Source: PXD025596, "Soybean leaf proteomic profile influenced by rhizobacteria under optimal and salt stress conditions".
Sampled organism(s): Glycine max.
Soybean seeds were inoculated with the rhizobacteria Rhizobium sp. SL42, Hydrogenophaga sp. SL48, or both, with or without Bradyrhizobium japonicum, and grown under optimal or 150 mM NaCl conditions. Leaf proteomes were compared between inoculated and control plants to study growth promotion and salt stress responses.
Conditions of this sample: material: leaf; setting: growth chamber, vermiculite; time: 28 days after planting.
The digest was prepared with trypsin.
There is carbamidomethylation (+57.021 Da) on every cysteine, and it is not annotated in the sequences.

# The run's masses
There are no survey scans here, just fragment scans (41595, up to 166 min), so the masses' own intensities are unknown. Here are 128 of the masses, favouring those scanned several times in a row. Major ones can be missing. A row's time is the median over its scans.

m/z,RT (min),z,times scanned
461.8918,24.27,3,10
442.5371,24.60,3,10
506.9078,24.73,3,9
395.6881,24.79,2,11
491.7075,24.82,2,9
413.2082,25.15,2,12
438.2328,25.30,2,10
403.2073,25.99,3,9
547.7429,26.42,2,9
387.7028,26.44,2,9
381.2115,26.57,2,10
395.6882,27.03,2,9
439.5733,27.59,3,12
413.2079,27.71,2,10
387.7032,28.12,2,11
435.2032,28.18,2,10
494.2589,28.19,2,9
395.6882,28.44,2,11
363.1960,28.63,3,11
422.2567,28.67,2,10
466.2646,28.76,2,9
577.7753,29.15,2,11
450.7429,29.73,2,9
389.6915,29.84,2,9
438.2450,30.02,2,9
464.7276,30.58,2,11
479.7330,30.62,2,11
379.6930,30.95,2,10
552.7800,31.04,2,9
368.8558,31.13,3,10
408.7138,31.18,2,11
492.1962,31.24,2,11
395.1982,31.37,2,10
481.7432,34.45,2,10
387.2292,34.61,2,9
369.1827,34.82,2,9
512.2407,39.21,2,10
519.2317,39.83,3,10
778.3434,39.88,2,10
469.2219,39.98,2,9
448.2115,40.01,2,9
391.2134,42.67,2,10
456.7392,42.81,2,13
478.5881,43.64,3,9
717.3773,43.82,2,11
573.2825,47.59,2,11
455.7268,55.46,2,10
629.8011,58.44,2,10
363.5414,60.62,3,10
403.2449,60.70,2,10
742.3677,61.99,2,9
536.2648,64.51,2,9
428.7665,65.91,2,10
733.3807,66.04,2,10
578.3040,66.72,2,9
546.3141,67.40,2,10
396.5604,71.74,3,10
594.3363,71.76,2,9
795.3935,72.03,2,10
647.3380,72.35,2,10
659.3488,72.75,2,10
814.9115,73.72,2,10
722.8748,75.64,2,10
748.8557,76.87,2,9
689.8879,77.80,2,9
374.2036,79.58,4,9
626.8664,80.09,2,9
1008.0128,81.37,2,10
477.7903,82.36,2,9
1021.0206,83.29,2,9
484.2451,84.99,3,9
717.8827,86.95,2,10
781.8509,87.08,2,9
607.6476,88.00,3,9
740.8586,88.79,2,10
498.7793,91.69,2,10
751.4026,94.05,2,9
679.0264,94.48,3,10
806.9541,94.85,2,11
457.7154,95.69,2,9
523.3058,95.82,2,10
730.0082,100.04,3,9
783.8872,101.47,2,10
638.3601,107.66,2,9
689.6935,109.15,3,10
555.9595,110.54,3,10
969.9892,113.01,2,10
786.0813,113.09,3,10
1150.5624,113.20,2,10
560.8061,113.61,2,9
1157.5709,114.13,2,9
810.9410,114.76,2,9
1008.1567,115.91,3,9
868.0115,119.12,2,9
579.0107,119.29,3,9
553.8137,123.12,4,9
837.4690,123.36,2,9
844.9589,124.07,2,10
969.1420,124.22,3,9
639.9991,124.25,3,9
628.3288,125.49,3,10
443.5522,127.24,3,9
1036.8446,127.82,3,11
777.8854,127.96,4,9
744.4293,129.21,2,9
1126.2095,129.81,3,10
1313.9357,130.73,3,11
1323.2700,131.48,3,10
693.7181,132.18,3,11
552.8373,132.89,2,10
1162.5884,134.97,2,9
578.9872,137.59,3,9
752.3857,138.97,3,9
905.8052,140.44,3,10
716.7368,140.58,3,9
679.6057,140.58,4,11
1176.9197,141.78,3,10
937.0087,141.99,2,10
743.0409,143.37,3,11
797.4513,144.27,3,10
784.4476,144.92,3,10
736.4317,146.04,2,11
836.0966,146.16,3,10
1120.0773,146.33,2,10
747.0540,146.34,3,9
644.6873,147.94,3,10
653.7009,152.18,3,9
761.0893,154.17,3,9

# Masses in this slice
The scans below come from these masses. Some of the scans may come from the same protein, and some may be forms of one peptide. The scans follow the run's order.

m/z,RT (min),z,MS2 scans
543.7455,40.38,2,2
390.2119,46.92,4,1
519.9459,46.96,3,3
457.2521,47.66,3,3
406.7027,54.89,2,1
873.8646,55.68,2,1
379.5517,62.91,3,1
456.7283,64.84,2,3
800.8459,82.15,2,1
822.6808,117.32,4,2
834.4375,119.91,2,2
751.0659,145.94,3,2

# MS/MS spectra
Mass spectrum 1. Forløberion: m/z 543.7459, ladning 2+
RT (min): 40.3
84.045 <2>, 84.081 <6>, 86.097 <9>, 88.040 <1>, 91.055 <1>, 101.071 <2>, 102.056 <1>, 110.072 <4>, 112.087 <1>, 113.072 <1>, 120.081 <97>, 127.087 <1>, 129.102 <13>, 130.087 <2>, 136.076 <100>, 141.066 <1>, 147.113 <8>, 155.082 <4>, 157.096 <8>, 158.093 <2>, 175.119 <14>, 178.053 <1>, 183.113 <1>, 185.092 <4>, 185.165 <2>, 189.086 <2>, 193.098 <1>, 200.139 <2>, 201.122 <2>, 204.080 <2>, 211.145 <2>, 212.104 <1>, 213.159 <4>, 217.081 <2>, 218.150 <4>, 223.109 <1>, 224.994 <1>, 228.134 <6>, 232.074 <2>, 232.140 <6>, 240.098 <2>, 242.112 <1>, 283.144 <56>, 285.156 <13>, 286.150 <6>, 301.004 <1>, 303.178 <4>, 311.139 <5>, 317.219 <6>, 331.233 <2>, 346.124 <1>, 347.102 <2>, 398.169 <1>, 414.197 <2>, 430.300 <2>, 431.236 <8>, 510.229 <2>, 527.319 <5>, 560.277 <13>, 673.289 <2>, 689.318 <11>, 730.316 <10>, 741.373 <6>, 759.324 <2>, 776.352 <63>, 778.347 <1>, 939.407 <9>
Fragment annotation: imm. Y = 136.076, imm. F = 120.081, y6 = 776.352, a2 = 283.144, y1 = 175.119, y4 = 560.277, y5 = 689.318, y7 = 939.407, y3 = 431.236, y2-NH3 = 286.150, b2 = 311.139, y2 = 303.178, int SE-CO = 189.086, imm. E-H2O = 84.045, y1-NH3 = 158.093, y6-NH3 = 759.324, int SE = 217.081, imm. Q = 101.071, imm. E = 102.056, imm. R-NH3 = 112.087, int SEE = 346.124, b3 = 398.169
Leading candidate: FYSEEQQR (99%)
Source protein: Mitochondrial import inner membrane translocase subunit (LOC100306621, C6T074)

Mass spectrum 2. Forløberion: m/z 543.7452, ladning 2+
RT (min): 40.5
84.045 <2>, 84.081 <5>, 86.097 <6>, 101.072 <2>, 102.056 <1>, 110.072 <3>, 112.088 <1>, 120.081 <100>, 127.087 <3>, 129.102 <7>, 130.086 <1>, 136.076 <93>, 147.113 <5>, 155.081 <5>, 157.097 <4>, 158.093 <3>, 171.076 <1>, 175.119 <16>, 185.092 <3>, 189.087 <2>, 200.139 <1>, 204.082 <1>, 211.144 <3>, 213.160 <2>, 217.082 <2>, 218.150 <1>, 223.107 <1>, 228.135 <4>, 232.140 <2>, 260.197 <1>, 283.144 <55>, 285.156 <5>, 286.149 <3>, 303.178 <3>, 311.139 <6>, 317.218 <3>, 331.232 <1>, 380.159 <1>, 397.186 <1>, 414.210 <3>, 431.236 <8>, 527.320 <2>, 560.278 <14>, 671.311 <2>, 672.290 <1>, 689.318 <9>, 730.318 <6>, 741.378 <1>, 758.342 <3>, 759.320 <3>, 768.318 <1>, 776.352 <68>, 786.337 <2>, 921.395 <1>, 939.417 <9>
The same precursor as scan 1 and at about the same time. Shared peaks include scan 1's b2, y1, y2, y3, y4, y5, y6 and y7.
Fragment annotation: imm. F = 120.081, imm. Y = 136.076, y6 = 776.352, a2 = 283.144, y1 = 175.119, y4 = 560.278, y7 = 939.417, y5 = 689.318, y3 = 431.236, b2 = 311.139, y2 = 303.178, y3-NH3 = 414.210, y6-H2O = 758.342, y1-NH3 = 158.093, y6-NH3 = 759.320, y2-NH3 = 286.149, int SE = 217.082, imm. E-H2O = 84.045, imm. Q = 101.072, int SE-CO = 189.087, y5-H2O = 671.311, b3-H2O = 380.159, imm. R-NH3 = 112.088, imm. E = 102.056, y5-NH3 = 672.290
Leading candidate: FYSEEQQR (99%)
Source protein: Mitochondrial import inner membrane translocase subunit (LOC100306621, C6T074)

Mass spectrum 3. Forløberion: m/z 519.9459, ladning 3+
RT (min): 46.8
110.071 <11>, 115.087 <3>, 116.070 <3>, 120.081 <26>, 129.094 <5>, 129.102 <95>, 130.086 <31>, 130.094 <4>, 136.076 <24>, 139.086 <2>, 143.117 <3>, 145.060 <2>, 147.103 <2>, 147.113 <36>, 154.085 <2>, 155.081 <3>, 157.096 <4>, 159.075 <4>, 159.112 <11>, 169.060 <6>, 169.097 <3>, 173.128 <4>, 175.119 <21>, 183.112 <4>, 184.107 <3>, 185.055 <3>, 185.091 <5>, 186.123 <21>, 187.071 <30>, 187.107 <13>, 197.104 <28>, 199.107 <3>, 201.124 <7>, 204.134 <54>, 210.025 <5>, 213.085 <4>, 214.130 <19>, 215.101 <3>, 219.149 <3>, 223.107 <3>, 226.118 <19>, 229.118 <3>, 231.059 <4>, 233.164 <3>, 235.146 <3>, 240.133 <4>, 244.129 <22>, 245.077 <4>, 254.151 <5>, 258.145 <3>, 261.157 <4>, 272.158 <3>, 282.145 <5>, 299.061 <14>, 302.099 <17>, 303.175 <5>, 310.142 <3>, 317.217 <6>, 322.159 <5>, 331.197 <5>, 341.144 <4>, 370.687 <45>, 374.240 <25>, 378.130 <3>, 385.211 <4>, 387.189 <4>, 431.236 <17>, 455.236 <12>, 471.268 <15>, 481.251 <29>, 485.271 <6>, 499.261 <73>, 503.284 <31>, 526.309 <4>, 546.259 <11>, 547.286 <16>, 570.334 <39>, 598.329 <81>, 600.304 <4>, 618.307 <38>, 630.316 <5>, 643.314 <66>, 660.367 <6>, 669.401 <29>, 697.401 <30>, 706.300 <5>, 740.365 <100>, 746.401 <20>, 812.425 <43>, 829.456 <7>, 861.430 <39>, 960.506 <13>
Fragment annotation: y1-H2O = 129.102, b6 = 598.329, b5 = 499.261, y2 = 204.134, b8 = 812.425, a6 = 570.334, y8 = 861.430, y6 = 618.307, y1 = 147.113, y1-NH3 = 130.086, y5 = 503.284, b7 = 697.401, int EG = 187.071, a7 = 669.401, b5-H2O = 481.251, b2-NH3 = 197.104, y4 = 374.240, int DK = 244.129, y2-H2O = 186.123, y7 = 746.401, b2 = 214.130, int DEG = 302.099, a5 = 471.268, y9 = 960.506, y2-NH3 = 187.107, y3^2 = 159.112, int TV = 201.124, int EG-H2O = 169.060, y5-H2O = 485.271, y3 = 317.217, int PS = 185.091, int TV-CO = 173.128, y6-H2O = 600.304, int DE = 245.077, int PS-CO = 157.096, int TV-H2O = 183.112, int EG-CO = 159.075, int VD = 215.101
Leading candidate: GRPSTVVDKDEGLGK (99%)
Source protein: Acetyl-CoA C-acetyltransferase (LOC100776777, A0A0R0GDY6)

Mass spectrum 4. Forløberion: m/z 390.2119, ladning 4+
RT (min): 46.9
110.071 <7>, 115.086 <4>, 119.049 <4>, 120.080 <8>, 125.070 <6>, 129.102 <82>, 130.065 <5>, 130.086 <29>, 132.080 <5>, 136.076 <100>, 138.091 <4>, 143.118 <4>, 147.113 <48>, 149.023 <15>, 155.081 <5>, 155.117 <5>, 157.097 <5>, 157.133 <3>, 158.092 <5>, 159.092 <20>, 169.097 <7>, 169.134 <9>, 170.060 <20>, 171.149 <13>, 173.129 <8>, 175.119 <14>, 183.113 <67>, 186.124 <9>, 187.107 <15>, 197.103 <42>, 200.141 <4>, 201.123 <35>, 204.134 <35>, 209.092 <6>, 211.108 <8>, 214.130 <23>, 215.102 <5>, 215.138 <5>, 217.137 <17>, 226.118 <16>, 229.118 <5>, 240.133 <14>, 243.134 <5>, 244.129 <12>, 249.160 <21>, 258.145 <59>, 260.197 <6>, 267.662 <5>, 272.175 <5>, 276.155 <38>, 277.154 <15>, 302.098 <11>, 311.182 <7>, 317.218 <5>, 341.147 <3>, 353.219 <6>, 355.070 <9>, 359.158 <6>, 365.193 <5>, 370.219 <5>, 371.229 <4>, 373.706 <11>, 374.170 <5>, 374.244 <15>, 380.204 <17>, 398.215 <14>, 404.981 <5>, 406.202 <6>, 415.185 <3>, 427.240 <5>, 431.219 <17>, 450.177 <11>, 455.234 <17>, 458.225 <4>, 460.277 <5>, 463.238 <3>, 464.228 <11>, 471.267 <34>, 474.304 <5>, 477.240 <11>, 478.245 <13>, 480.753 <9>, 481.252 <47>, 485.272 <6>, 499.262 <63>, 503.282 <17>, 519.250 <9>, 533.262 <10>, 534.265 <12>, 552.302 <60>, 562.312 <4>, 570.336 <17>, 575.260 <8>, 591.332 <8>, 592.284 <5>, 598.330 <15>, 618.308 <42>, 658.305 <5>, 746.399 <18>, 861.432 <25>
The same neutral mass as scan 3, at another charge and at about the same time. Recurring here: that scan's b6, y1, y2, y3, y5, y6, y7 and y8.
Fragment annotation: y1-H2O = 129.102, b5 = 499.262, y1 = 147.113, b5-H2O = 481.252, b2-NH3 = 197.103, y6 = 618.308, y2 = 204.134, a5 = 471.267, y1-NH3 = 130.086, y8 = 861.432, b2 = 214.130, y7 = 746.399, b4-H2O = 380.204, y8^2 = 431.219, a6 = 570.336, y5 = 503.282, b6 = 598.330, y2-NH3 = 187.107, b4 = 398.215, y7^2 = 373.706, int DEG = 302.098, y9^2 = 480.753, y2-H2O = 186.124, b3 = 311.182, y5-H2O = 485.272, int DKD = 359.158, a4 = 370.219, y3 = 317.218, y7-NH3^2 = 365.193, int VDKD = 458.225, int DEGL = 415.185
Leading candidate: GRPSTVVDKDEGLGK (99%)
Source protein: Acetyl-CoA C-acetyltransferase (LOC100776777, A0A0R0GDY6)

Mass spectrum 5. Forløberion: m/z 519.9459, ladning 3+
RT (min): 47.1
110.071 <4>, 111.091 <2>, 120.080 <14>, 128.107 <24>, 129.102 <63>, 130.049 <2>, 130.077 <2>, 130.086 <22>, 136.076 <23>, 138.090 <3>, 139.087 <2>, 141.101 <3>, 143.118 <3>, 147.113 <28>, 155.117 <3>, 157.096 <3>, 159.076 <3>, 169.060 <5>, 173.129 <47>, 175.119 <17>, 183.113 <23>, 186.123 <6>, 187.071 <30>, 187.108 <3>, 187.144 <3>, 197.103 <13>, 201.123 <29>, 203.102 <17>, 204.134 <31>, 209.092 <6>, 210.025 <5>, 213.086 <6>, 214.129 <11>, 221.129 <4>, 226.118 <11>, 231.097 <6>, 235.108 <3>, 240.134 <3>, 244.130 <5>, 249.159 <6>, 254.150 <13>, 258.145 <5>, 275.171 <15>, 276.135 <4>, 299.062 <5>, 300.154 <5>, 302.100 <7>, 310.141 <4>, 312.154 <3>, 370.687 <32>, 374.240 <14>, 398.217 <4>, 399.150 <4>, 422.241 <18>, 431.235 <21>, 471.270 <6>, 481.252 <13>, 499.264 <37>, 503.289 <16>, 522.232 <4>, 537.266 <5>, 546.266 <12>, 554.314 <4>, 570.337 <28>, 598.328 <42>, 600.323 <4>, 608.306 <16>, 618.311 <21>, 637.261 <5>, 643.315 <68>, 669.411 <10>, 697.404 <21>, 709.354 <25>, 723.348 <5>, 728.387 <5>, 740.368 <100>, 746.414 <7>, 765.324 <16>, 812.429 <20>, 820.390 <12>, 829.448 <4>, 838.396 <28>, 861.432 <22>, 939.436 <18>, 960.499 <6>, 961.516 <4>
Same precursor as scan 3 and at about the same time. Recurring here: that scan's y1, y2, y4, y5, y6, y7, y8 and y9.
Fragment annotation: y1-H2O = 129.102, b6 = 598.328, b5 = 499.264, y2 = 204.134, a6 = 570.337, y1 = 147.113, y8 = 861.432, y1-NH3 = 130.086, b7 = 697.404, y6 = 618.311, b8 = 812.429, y5 = 503.289, y4 = 374.240, b2-NH3 = 197.103, b5-H2O = 481.252, b2 = 214.129, y7 = 746.414, int DEG = 302.100, y9 = 960.499, y2-H2O = 186.123, a5 = 471.270, int EGL = 300.154, y7-H2O = 728.387, b4 = 398.217, y2-NH3 = 187.108
Leading candidate: GRPSTVVDKDEGLGK (99%)
Source protein: Acetyl-CoA C-acetyltransferase (LOC100776777, A0A0R0GDY6)

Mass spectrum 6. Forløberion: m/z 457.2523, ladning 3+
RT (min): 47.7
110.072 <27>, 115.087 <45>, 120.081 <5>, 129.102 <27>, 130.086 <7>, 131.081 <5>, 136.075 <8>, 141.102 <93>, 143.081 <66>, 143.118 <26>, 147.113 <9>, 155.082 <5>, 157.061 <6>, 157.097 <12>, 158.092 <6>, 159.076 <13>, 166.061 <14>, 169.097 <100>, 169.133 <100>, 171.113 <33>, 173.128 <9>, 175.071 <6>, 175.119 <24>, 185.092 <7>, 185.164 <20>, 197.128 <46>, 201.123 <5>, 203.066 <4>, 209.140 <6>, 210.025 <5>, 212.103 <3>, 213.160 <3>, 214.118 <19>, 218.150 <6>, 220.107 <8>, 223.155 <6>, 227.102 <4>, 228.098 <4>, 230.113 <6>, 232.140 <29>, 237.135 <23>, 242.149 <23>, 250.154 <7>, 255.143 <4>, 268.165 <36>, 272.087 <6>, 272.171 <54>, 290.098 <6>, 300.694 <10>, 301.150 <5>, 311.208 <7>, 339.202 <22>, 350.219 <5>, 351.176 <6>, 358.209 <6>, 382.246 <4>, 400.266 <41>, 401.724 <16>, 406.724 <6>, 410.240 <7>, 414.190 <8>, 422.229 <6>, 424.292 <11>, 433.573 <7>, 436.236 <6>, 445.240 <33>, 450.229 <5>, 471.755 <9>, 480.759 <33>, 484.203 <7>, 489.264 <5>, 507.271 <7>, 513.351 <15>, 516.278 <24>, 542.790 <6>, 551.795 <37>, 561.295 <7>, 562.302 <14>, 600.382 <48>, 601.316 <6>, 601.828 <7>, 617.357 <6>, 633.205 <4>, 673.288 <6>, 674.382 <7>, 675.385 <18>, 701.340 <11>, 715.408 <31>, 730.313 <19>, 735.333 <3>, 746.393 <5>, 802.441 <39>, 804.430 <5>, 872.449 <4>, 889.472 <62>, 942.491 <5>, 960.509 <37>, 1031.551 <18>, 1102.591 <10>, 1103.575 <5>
Fragment annotation: int PV-CO = 169.133, b2 = 169.097, a2 = 141.102, int AA = 143.081, y8 = 889.472, y2 = 272.171, y5 = 600.382, int PV = 197.128, int AA-CO = 115.087, y3 = 400.266, y7 = 802.441, y11^2 = 551.795, y9 = 960.509, b3 = 268.165, y9^2 = 480.759, y8^2 = 445.240, int VA = 171.113, y6 = 715.408, int VA-CO = 143.118, y10^2 = 516.278, y1 = 175.119, int VAA = 242.149, b4 = 339.202, int AAA = 214.118, y10 = 1031.551, y7^2 = 401.724, y4 = 513.351, int AS = 159.076, y11 = 1102.591, y5^2 = 300.694, int SI-CO = 173.128, y9-H2O^2 = 471.755, y13^3 = 433.573, y10-H2O^2 = 507.271, a4 = 311.208, b5 = 410.240, b3-H2O = 250.154, int SS-H2O = 157.061, y8-H2O^2 = 436.236, int AAS = 230.113, int SS = 175.071, y6^2 = 358.209, y1-NH3 = 158.092, int SSD-H2O = 272.087, int SSD = 290.098, y11-H2O^2 = 542.790, int AS-CO = 131.081, int SI = 201.123, y9-H2O = 942.491, int AAAS = 301.150, a5 = 382.246, y8-NH3 = 872.449, int SD = 203.066, y2-NH3 = 255.143, int AAS-H2O = 212.103
Leading candidate: APVAAASSDSIKPR (99%)
Source protein: Acetyl-CoA C-acetyltransferase (LOC100776777, A0A0R0GDY6)

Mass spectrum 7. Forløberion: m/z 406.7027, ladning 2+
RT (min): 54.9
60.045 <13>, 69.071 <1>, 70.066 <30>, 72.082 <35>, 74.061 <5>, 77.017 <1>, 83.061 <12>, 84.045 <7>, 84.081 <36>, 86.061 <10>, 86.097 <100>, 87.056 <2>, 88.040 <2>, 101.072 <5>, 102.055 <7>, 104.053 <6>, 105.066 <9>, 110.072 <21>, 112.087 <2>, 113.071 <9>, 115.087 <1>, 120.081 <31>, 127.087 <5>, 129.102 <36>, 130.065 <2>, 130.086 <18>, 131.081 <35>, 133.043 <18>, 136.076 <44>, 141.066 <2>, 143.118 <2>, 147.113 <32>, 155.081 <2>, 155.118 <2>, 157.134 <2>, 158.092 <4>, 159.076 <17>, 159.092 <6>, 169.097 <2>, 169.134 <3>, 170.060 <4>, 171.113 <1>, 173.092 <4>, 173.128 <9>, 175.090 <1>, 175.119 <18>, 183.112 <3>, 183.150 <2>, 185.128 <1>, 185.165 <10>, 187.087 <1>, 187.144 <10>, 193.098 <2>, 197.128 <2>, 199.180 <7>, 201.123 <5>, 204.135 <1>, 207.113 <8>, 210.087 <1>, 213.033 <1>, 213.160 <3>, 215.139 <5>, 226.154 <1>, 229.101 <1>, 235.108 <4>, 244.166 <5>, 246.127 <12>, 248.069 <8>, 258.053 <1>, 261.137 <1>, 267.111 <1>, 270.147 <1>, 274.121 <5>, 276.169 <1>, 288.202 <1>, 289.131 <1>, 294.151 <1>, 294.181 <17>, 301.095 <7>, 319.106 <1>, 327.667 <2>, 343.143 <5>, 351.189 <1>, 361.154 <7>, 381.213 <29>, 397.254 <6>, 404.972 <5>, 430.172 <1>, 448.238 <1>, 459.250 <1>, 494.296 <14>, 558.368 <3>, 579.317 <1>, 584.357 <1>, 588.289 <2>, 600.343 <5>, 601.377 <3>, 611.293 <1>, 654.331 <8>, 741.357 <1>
Fragment annotation: imm. L/I = 86.097, y1-H2O = 129.102, imm. K-NH3 = 84.081, a2 = 131.081, y1 = 147.113, imm. F = 120.081, y3 = 381.213, imm. C(cam) = 133.043, y1-NH3 = 130.086, y2 = 294.181, b2 = 159.076, y4 = 494.296, imm. S = 60.045, y5 = 654.331, int SCI = 361.154, b3-H2O = 301.095, int SCI-H2O = 343.143, y5^2 = 327.667, b2-H2O = 141.066, y2-H2O = 276.169, y6 = 741.357, b3 = 319.106
Leading candidate: ASCISFK (99%)
Source protein: UDP-arabinopyranose mutase (LOC100809983, I1JEI0)

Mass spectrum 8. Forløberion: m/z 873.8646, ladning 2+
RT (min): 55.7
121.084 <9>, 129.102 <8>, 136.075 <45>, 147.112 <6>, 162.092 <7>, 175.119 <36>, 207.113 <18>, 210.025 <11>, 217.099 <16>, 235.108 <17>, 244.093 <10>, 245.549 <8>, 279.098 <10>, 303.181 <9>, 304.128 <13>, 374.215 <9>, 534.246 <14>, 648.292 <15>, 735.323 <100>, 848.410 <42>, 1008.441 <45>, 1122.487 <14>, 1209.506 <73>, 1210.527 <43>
Fragment annotation: y6 = 735.323, y10 = 1209.506, y8 = 1008.441, y7 = 848.410, y1 = 175.119, a2 = 207.113, b2 = 235.108, b2-H2O = 217.099, y5 = 648.292, y4 = 534.246, y9 = 1122.487, b3-H2O = 304.128, y2 = 303.181, y3 = 374.215
Leading candidate: FSSSESNCLSNCAQR (99%)
Source protein: Mitochondrial import inner membrane translocase subunit (LOC100306621, C6T074)

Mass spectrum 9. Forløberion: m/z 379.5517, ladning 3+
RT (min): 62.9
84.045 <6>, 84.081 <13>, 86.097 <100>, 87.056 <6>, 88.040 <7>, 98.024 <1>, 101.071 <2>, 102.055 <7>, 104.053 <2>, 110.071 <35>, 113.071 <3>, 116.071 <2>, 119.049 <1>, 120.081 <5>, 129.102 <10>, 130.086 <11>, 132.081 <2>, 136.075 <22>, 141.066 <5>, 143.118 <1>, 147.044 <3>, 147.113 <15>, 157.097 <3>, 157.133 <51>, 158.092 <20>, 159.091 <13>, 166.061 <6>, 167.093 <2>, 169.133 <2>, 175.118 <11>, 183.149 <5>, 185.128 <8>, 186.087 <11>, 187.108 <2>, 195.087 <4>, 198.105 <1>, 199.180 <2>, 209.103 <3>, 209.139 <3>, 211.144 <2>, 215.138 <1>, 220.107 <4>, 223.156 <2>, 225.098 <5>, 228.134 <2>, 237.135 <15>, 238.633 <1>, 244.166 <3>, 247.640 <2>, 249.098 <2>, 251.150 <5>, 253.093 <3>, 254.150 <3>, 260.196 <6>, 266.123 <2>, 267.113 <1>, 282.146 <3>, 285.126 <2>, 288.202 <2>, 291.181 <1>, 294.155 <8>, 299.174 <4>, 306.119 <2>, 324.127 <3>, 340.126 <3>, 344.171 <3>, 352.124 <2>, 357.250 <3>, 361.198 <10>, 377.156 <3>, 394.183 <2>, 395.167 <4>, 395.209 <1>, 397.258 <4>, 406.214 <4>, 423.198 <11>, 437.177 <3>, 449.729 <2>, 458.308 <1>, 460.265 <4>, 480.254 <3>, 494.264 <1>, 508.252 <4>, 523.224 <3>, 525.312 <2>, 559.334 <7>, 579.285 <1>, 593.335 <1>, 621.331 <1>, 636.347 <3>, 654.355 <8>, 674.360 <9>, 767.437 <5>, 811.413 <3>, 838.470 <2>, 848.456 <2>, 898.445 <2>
Fragment annotation: imm. L/I = 86.097, a2 = 157.133, imm. H = 110.071, int NA-CO = 158.092, y1 = 147.113, imm. K-NH3 = 84.081, y1-NH3 = 130.086, int NA = 186.087, y1-H2O = 129.102, y5 = 654.355, b2 = 185.128, imm. E = 102.055, imm. N = 87.056, imm. E-H2O = 84.045, y2 = 260.196, y6 = 767.437, int HI = 251.150, y3 = 397.258, int EQH = 395.167, b3 = 299.174, int LEQH = 508.252, y5-H2O = 636.347, int EQH-H2O = 377.156, b3-NH3 = 282.146, y4 = 525.312, int HI-CO = 223.156, int QH = 266.123, y7 = 838.470, imm. Q = 101.071, int IN = 228.134
Leading candidate: AINALEQHIK (99%)
Source protein: a variant or close relative of UDP-arabinopyranose mutase (LOC100809983, I1JEI0)

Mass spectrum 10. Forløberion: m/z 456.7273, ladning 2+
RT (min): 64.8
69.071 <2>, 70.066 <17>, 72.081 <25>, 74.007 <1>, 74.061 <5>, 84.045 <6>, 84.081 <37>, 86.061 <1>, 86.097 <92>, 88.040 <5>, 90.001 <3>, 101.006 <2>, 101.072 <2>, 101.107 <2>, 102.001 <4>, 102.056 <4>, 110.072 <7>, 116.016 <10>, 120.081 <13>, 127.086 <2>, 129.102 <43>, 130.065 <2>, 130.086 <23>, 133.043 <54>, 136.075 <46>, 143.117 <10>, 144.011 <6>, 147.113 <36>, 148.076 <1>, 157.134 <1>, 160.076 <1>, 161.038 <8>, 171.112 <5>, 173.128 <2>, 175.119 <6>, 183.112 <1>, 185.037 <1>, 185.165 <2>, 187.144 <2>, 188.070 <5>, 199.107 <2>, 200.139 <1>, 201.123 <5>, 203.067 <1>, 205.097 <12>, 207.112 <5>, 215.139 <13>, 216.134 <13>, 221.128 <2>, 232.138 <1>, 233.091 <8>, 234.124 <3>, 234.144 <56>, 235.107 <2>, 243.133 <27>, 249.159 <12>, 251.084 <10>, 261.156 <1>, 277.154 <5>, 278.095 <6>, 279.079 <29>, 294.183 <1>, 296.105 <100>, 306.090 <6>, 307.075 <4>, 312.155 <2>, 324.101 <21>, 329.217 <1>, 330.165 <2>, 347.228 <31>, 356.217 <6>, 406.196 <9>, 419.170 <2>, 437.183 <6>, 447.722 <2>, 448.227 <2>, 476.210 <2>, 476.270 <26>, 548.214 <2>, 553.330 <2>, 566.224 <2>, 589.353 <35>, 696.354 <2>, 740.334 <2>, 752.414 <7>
Fragment annotation: a2 = 296.105, imm. L/I = 86.097, y2 = 234.144, a1 = 133.043, imm. Y = 136.075, y1-H2O = 129.102, imm. K-NH3 = 84.081, y1 = 147.113, y5 = 589.353, y3 = 347.228, int IE = 243.133, y4 = 476.270, y1-NH3 = 130.086, b2 = 324.101, y2-H2O = 216.134, int IE-CO = 215.139, int YI-CO = 249.159, int YIE = 406.196, y6 = 752.414, b2-H2O = 306.090, imm. E-H2O = 84.045, b3 = 437.183, int IEL = 356.217, int LS = 201.123, int YI = 277.154, imm. E = 102.056, b4-H2O = 548.214, int ELS-H2O = 312.155, int ELS = 330.165, b3-H2O = 419.170, parent-H2O^2 isotope = 448.227, imm. K = 101.107, b4 = 566.224, parent-H2O^2 = 447.722, int LS-CO = 173.128, y3-H2O = 329.217, int LS-H2O = 183.112
Leading candidate: CYIELSK (99%)
Source protein: UDP-arabinopyranose mutase (LOC100809983, I1JEI0)

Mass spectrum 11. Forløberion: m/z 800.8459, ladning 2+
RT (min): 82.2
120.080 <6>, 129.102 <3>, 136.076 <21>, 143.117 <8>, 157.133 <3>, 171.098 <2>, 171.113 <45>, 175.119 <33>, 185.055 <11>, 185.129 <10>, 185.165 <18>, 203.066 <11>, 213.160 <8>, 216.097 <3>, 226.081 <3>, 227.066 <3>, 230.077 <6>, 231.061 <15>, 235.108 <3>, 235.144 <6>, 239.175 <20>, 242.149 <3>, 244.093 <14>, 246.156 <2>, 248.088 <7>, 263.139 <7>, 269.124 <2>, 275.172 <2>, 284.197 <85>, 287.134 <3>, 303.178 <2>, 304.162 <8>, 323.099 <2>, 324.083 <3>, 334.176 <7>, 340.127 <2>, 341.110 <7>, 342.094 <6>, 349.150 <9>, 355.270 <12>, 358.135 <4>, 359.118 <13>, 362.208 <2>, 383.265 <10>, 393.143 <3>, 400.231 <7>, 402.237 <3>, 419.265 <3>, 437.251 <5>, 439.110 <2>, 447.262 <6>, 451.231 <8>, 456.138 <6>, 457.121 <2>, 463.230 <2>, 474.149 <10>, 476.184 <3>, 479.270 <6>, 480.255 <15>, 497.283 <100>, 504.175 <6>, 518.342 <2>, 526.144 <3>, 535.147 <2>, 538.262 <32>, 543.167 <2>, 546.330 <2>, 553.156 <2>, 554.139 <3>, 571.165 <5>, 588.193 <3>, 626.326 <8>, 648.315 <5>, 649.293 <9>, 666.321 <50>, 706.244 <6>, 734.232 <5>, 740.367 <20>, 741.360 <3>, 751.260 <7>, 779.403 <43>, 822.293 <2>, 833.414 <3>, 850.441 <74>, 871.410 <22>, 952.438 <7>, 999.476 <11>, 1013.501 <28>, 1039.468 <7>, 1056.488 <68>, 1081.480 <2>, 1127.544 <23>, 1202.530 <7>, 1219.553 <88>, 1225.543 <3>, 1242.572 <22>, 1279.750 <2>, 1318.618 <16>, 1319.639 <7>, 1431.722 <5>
Fragment annotation: y7 = 850.441, y5 = 666.321, y6 = 779.403, y1 = 175.119, y4 = 538.262, y8 = 1013.501, y9 = 1127.544, y10 = 1242.572, imm. Y = 136.076, b2 = 231.061, b3 = 359.118, a2 = 203.066, b4 = 474.149, y5-NH3 = 649.293, int NYA = 349.150, y3 = 451.231, y2 = 304.162, b3-H2O = 341.110, b6 = 751.260, imm. F = 120.080, b4-H2O = 456.138, b3-NH3 = 342.094, b6-NH3 = 734.232, b5-NH3 = 571.165, y5-H2O = 648.315, int QDN = 358.135, y7-NH3 = 833.414, y10-NH3 = 1225.543, b5 = 588.193, y2-NH3 = 287.134, int DNY = 393.143, b4-NH3 = 457.121, b7 = 822.293
Leading candidate: DDQDNYAIQSFER (99%)
Source protein: Acetyl-CoA C-acetyltransferase (LOC100776777, A0A0R0GDY6)
Looks chimeric with: VALVYGQMNEPPGAR (2+), giving b2 = 171.113, y2 = 246.156, b3 = 284.197, y3 = 303.178, b4 = 383.265, y4 = 400.231, y5 = 497.283, b5 = 546.330, y6 = 626.326, y7 = 740.367, y8 = 871.410, y10 = 1056.488, y11 = 1219.553, y12 = 1318.618

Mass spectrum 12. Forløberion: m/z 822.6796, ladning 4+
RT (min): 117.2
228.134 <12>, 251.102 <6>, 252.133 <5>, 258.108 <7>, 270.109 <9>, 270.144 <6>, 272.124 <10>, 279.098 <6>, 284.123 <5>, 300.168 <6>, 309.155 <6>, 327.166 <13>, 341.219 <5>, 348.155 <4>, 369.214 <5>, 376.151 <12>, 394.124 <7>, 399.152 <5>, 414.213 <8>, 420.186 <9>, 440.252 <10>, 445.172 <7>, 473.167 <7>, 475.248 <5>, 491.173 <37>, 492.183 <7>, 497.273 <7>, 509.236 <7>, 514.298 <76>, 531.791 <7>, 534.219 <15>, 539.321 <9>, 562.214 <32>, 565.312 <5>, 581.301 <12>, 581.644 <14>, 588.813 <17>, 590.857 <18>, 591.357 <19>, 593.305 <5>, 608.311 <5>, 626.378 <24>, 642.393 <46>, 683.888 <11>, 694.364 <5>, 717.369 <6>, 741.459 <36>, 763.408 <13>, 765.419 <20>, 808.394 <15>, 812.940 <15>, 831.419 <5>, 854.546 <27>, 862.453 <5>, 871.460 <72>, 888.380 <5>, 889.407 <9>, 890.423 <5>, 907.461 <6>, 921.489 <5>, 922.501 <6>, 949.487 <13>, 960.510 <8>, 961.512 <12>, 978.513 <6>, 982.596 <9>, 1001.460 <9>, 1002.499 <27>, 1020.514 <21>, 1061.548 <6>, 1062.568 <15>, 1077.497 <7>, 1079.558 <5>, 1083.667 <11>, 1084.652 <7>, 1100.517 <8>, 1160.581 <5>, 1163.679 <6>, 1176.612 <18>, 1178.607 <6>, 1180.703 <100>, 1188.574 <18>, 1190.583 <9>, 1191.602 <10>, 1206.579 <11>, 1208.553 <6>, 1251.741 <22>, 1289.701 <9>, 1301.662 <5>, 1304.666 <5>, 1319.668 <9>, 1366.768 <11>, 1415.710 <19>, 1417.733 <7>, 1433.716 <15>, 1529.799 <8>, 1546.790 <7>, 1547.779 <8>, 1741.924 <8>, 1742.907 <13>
Fragment annotation: y10 = 1180.703, y4 = 514.298, y15^2 = 871.460, y5 = 642.393, y6 = 741.459, int PDYDA = 562.214, y7 = 854.546, b11-H2O = 1002.499, y11^2 = 626.378, y11 = 1251.741, b11 = 1020.514, y13^2 = 765.419, b14-H2O = 1415.710, y10^2 isotope = 591.357, y10^2 = 590.857, b12-H2O = 1188.574, b14 = 1433.716, int PTQ = 327.166, y15^3 = 581.301, int LN = 228.134, int PDY = 376.151, b12 = 1206.579, y12^2 = 683.888, y9 = 1083.667, y12 = 1366.768, int PTQL = 440.252, int PTQLV = 539.321, b10-H2O = 889.407, y8 = 982.596, b13 = 1319.668, y15 = 1741.924, int WLN = 414.213, b15 = 1546.790, b3 = 258.108, y4-NH3 = 497.273, b6-H2O = 509.236, int DYD = 394.124, y26^3 = 978.513, b14^2 = 717.369, int DY-CO = 251.102, int LW = 300.168, int APT = 270.144, int PTQ-H2O = 309.155, int DY = 279.098, y10-NH3 = 1163.679, y15-H2O^2 = 862.453, b13-H2O = 1301.662, int PTAV = 369.214, int LNI = 341.219, int APT-H2O = 252.133, b7-H2O = 608.311, int PTAVSH = 593.305, int DAP = 284.123
Leading candidate: EGAPTAVSHGLWLNIPDYDAPTQLVKPLER (98%)
Source protein: UDP-arabinopyranose mutase (LOC100809983, I1JEI0)

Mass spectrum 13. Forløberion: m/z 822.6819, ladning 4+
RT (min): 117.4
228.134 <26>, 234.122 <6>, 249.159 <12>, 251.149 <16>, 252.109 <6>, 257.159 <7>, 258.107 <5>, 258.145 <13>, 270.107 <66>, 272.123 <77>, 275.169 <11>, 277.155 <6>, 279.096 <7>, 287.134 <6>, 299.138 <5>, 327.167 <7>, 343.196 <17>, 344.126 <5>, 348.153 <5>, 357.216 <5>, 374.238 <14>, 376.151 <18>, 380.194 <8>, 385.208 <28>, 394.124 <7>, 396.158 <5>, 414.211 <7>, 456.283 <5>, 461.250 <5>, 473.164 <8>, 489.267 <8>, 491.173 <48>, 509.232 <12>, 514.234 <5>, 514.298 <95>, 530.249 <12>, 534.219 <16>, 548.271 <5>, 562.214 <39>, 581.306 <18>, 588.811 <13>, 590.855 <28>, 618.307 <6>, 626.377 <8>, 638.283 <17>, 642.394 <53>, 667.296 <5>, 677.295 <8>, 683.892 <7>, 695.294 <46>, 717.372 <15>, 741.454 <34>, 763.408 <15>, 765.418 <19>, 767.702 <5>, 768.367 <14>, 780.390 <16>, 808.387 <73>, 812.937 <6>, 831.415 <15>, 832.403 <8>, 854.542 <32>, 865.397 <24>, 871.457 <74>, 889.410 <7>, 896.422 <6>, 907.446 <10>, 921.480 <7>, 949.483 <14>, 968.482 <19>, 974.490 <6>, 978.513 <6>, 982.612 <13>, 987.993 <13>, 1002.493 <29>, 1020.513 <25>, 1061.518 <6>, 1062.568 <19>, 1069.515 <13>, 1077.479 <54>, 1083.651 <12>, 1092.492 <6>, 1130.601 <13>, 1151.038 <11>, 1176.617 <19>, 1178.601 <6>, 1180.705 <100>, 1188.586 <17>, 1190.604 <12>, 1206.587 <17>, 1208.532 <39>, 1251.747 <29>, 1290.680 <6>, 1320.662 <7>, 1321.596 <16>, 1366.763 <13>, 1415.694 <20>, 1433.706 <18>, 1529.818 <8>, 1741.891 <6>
Same precursor as scan 12 and at about the same time. The peaks in common include scan 12's y11^2, y12, y12^2, y13^2, y15, y15^2, y15^3 and y26^3.
Fragment annotation: y10 = 1180.705, y4 = 514.298, y15^2 = 871.457, y5 = 642.394, int PDYD = 491.173, int PDYDA = 562.214, y6 = 741.454, y7 = 854.542, y11 = 1251.747, b11-H2O = 1002.493, y10^2 = 590.855, b11 = 1020.513, b14-H2O = 1415.694, y13^2 = 765.418, b14 = 1433.706, int PDY = 376.151, y15^3 = 581.306, b12 = 1206.587, b12-H2O = 1188.586, int TQL = 343.196, b14^2 = 717.372, y12 = 1366.763, int AVS = 258.145, y8 = 982.612, y9 = 1083.651, b6-H2O = 509.232, y11^2 = 626.377, y13 = 1529.818, b9-H2O = 832.403, y12^2 = 683.892, b10-H2O = 889.410, int DYD = 394.124, int WLN = 414.211, int PTQ = 327.167, y26^3 = 978.513, y15 = 1741.891, y2-NH3 = 287.134, b3 = 258.107
Leading candidate: EGAPTAVSHGLWLNIPDYDAPTQLVKPLER (90%)
Source protein: UDP-arabinopyranose mutase (LOC100809983, I1JEI0)

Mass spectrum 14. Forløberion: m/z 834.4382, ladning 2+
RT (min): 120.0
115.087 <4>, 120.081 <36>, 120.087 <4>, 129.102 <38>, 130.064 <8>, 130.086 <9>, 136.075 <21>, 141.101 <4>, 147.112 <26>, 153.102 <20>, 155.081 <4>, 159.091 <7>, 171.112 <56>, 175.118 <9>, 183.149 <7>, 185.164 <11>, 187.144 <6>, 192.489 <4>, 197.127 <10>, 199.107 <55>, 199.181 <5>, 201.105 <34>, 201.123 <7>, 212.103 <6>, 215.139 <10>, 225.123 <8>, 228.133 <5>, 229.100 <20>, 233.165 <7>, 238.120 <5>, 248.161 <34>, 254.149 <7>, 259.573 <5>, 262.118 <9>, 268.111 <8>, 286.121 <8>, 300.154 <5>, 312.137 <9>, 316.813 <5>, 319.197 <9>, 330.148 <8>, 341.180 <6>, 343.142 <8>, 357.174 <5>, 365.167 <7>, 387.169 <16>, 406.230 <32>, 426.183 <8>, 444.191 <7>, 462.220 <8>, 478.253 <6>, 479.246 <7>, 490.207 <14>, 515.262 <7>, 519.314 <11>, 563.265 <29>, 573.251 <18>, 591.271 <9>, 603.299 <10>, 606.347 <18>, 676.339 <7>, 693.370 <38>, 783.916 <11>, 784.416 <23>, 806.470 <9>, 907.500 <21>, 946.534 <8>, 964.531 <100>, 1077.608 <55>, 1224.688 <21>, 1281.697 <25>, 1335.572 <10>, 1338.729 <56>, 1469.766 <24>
Fragment annotation: y10 = 964.531, y14 = 1338.729, a2 = 171.112, b2 = 199.107, y11 = 1077.608, y1-H2O = 129.102, y7 = 693.370, imm. F = 120.081, y2 = 248.161, int PM-CO = 201.105, y4 = 406.230, a6 = 563.265, y1 = 147.112, y13 = 1281.697, y15 = 1469.766, y9 = 907.500, y12 = 1224.688, int PM = 229.100, b6-H2O = 573.251, y6 = 606.347, b4 = 387.169, y5 = 519.314, y16^2 = 783.916, int PMGGFL = 603.299, int TL = 215.139, int TL-H2O = 197.127, y8 = 806.470, y3 = 319.197, y1-NH3 = 130.086, b6 = 591.271, int GGF = 262.118, b3-H2O = 312.137, b3 = 330.148, int PMGG = 343.142, int PMG = 286.121, y10-H2O = 946.534, b5-H2O = 426.183, int LS = 201.123, b5 = 444.191, y7-NH3 = 676.339, int TL-CO = 187.144
Leading candidate: TPMGGFLGTLSSLSATK (99%)
Source protein: Acetyl-CoA C-acetyltransferase (LOC100776777, A0A0R0GDY6)

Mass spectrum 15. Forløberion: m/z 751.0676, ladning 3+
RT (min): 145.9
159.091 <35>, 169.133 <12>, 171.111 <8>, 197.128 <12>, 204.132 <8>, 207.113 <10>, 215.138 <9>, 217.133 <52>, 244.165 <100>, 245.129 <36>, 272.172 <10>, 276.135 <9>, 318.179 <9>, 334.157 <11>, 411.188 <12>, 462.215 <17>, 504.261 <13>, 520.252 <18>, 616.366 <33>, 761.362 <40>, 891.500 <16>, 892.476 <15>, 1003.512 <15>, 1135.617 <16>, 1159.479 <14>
Fragment annotation: y2 = 244.165, int PF-CO = 217.133, b6 = 761.362, int PF = 245.129, imm. W = 159.091, y6 = 616.366, int PFFQ = 520.252, int FWQ = 462.215, y8 = 891.500, y10 = 1135.617, b4 = 504.261, int TI-H2O = 197.128, int FW = 334.157, int FQ = 276.135, b3 = 318.179, int TI = 215.138, b2 = 171.111
Leading candidate: GIFWQEEIIPFFQSATIPK (90%)
Source protein: UDP-arabinopyranose mutase (LOC100809983, I1JEI0)

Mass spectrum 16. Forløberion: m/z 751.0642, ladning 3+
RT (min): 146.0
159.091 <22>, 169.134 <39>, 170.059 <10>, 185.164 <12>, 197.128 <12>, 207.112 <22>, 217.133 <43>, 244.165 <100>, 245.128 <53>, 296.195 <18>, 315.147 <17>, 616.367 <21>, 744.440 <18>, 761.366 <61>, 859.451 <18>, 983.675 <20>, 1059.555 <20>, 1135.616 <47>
The same precursor as scan 15 and at about the same time. Shared peaks include scan 15's b6, y2, y6 and y10.
Fragment annotation: y2 = 244.165, b6 = 761.366, int PF = 245.128, y10 = 1135.616, int PF-CO = 217.133, imm. W = 159.091, y6 = 616.367, int WQ = 315.147
Leading candidate: GIFWQEEIIPFFQSATIPK (60%); alternatively something unlisted (40%)
Source protein: UDP-arabinopyranose mutase (LOC100809983, I1JEI0), if the peptide is right

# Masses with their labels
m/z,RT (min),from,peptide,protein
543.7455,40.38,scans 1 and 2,FYSEEQQR,Mitochondrial import inner membrane translocase subunit (C6T074)
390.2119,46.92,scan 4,GRPSTVVDKDEGLGK,Acetyl-CoA C-acetyltransferase (A0A0R0GDY6)
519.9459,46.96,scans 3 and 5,GRPSTVVDKDEGLGK,Acetyl-CoA C-acetyltransferase (A0A0R0GDY6)
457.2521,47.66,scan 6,APVAAASSDSIKPR,Acetyl-CoA C-acetyltransferase (A0A0R0GDY6)
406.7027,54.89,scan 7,ASCISFK,UDP-arabinopyranose mutase (I1JEI0)
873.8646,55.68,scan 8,FSSSESNCLSNCAQR,Mitochondrial import inner membrane translocase subunit (C6T074)
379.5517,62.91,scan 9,AINALEQHIK,a variant or close relative of UDP-arabinopyranose mutase (I1JEI0)
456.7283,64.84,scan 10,CYIELSK,UDP-arabinopyranose mutase (I1JEI0)
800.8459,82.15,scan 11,DDQDNYAIQSFER,Acetyl-CoA C-acetyltransferase (A0A0R0GDY6)
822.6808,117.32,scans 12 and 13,EGAPTAVSHGLWLNIPDYDAPTQLVKPLER,UDP-arabinopyranose mutase (I1JEI0)
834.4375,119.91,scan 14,TPMGGFLGTLSSLSATK,Acetyl-CoA C-acetyltransferase (A0A0R0GDY6)
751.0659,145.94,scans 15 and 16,GIFWQEEIIPFFQSATIPK,UDP-arabinopyranose mutase (I1JEI0)

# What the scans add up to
- Scans 1, 2 and 8: 2 peptides of Mitochondrial import inner membrane translocase subunit (LOC100306621, C6T074). These scans cover residues 14-21 and 48-62 of its 78 residues.
- Scans 3, 4, 5, 6, 11 and 14: 4 peptides of Acetyl-CoA C-acetyltransferase (LOC100776777, A0A0R0GDY6). These scans cover residues 2-15, 25-41, 186-198 and 222-236 of its 407 residues.
- Scans 7, 9, 10, 12, 13 and 15: 5 peptides of UDP-arabinopyranose mutase (LOC100809983, I1JEI0) or of its close relatives. Scan 16 may belong here too.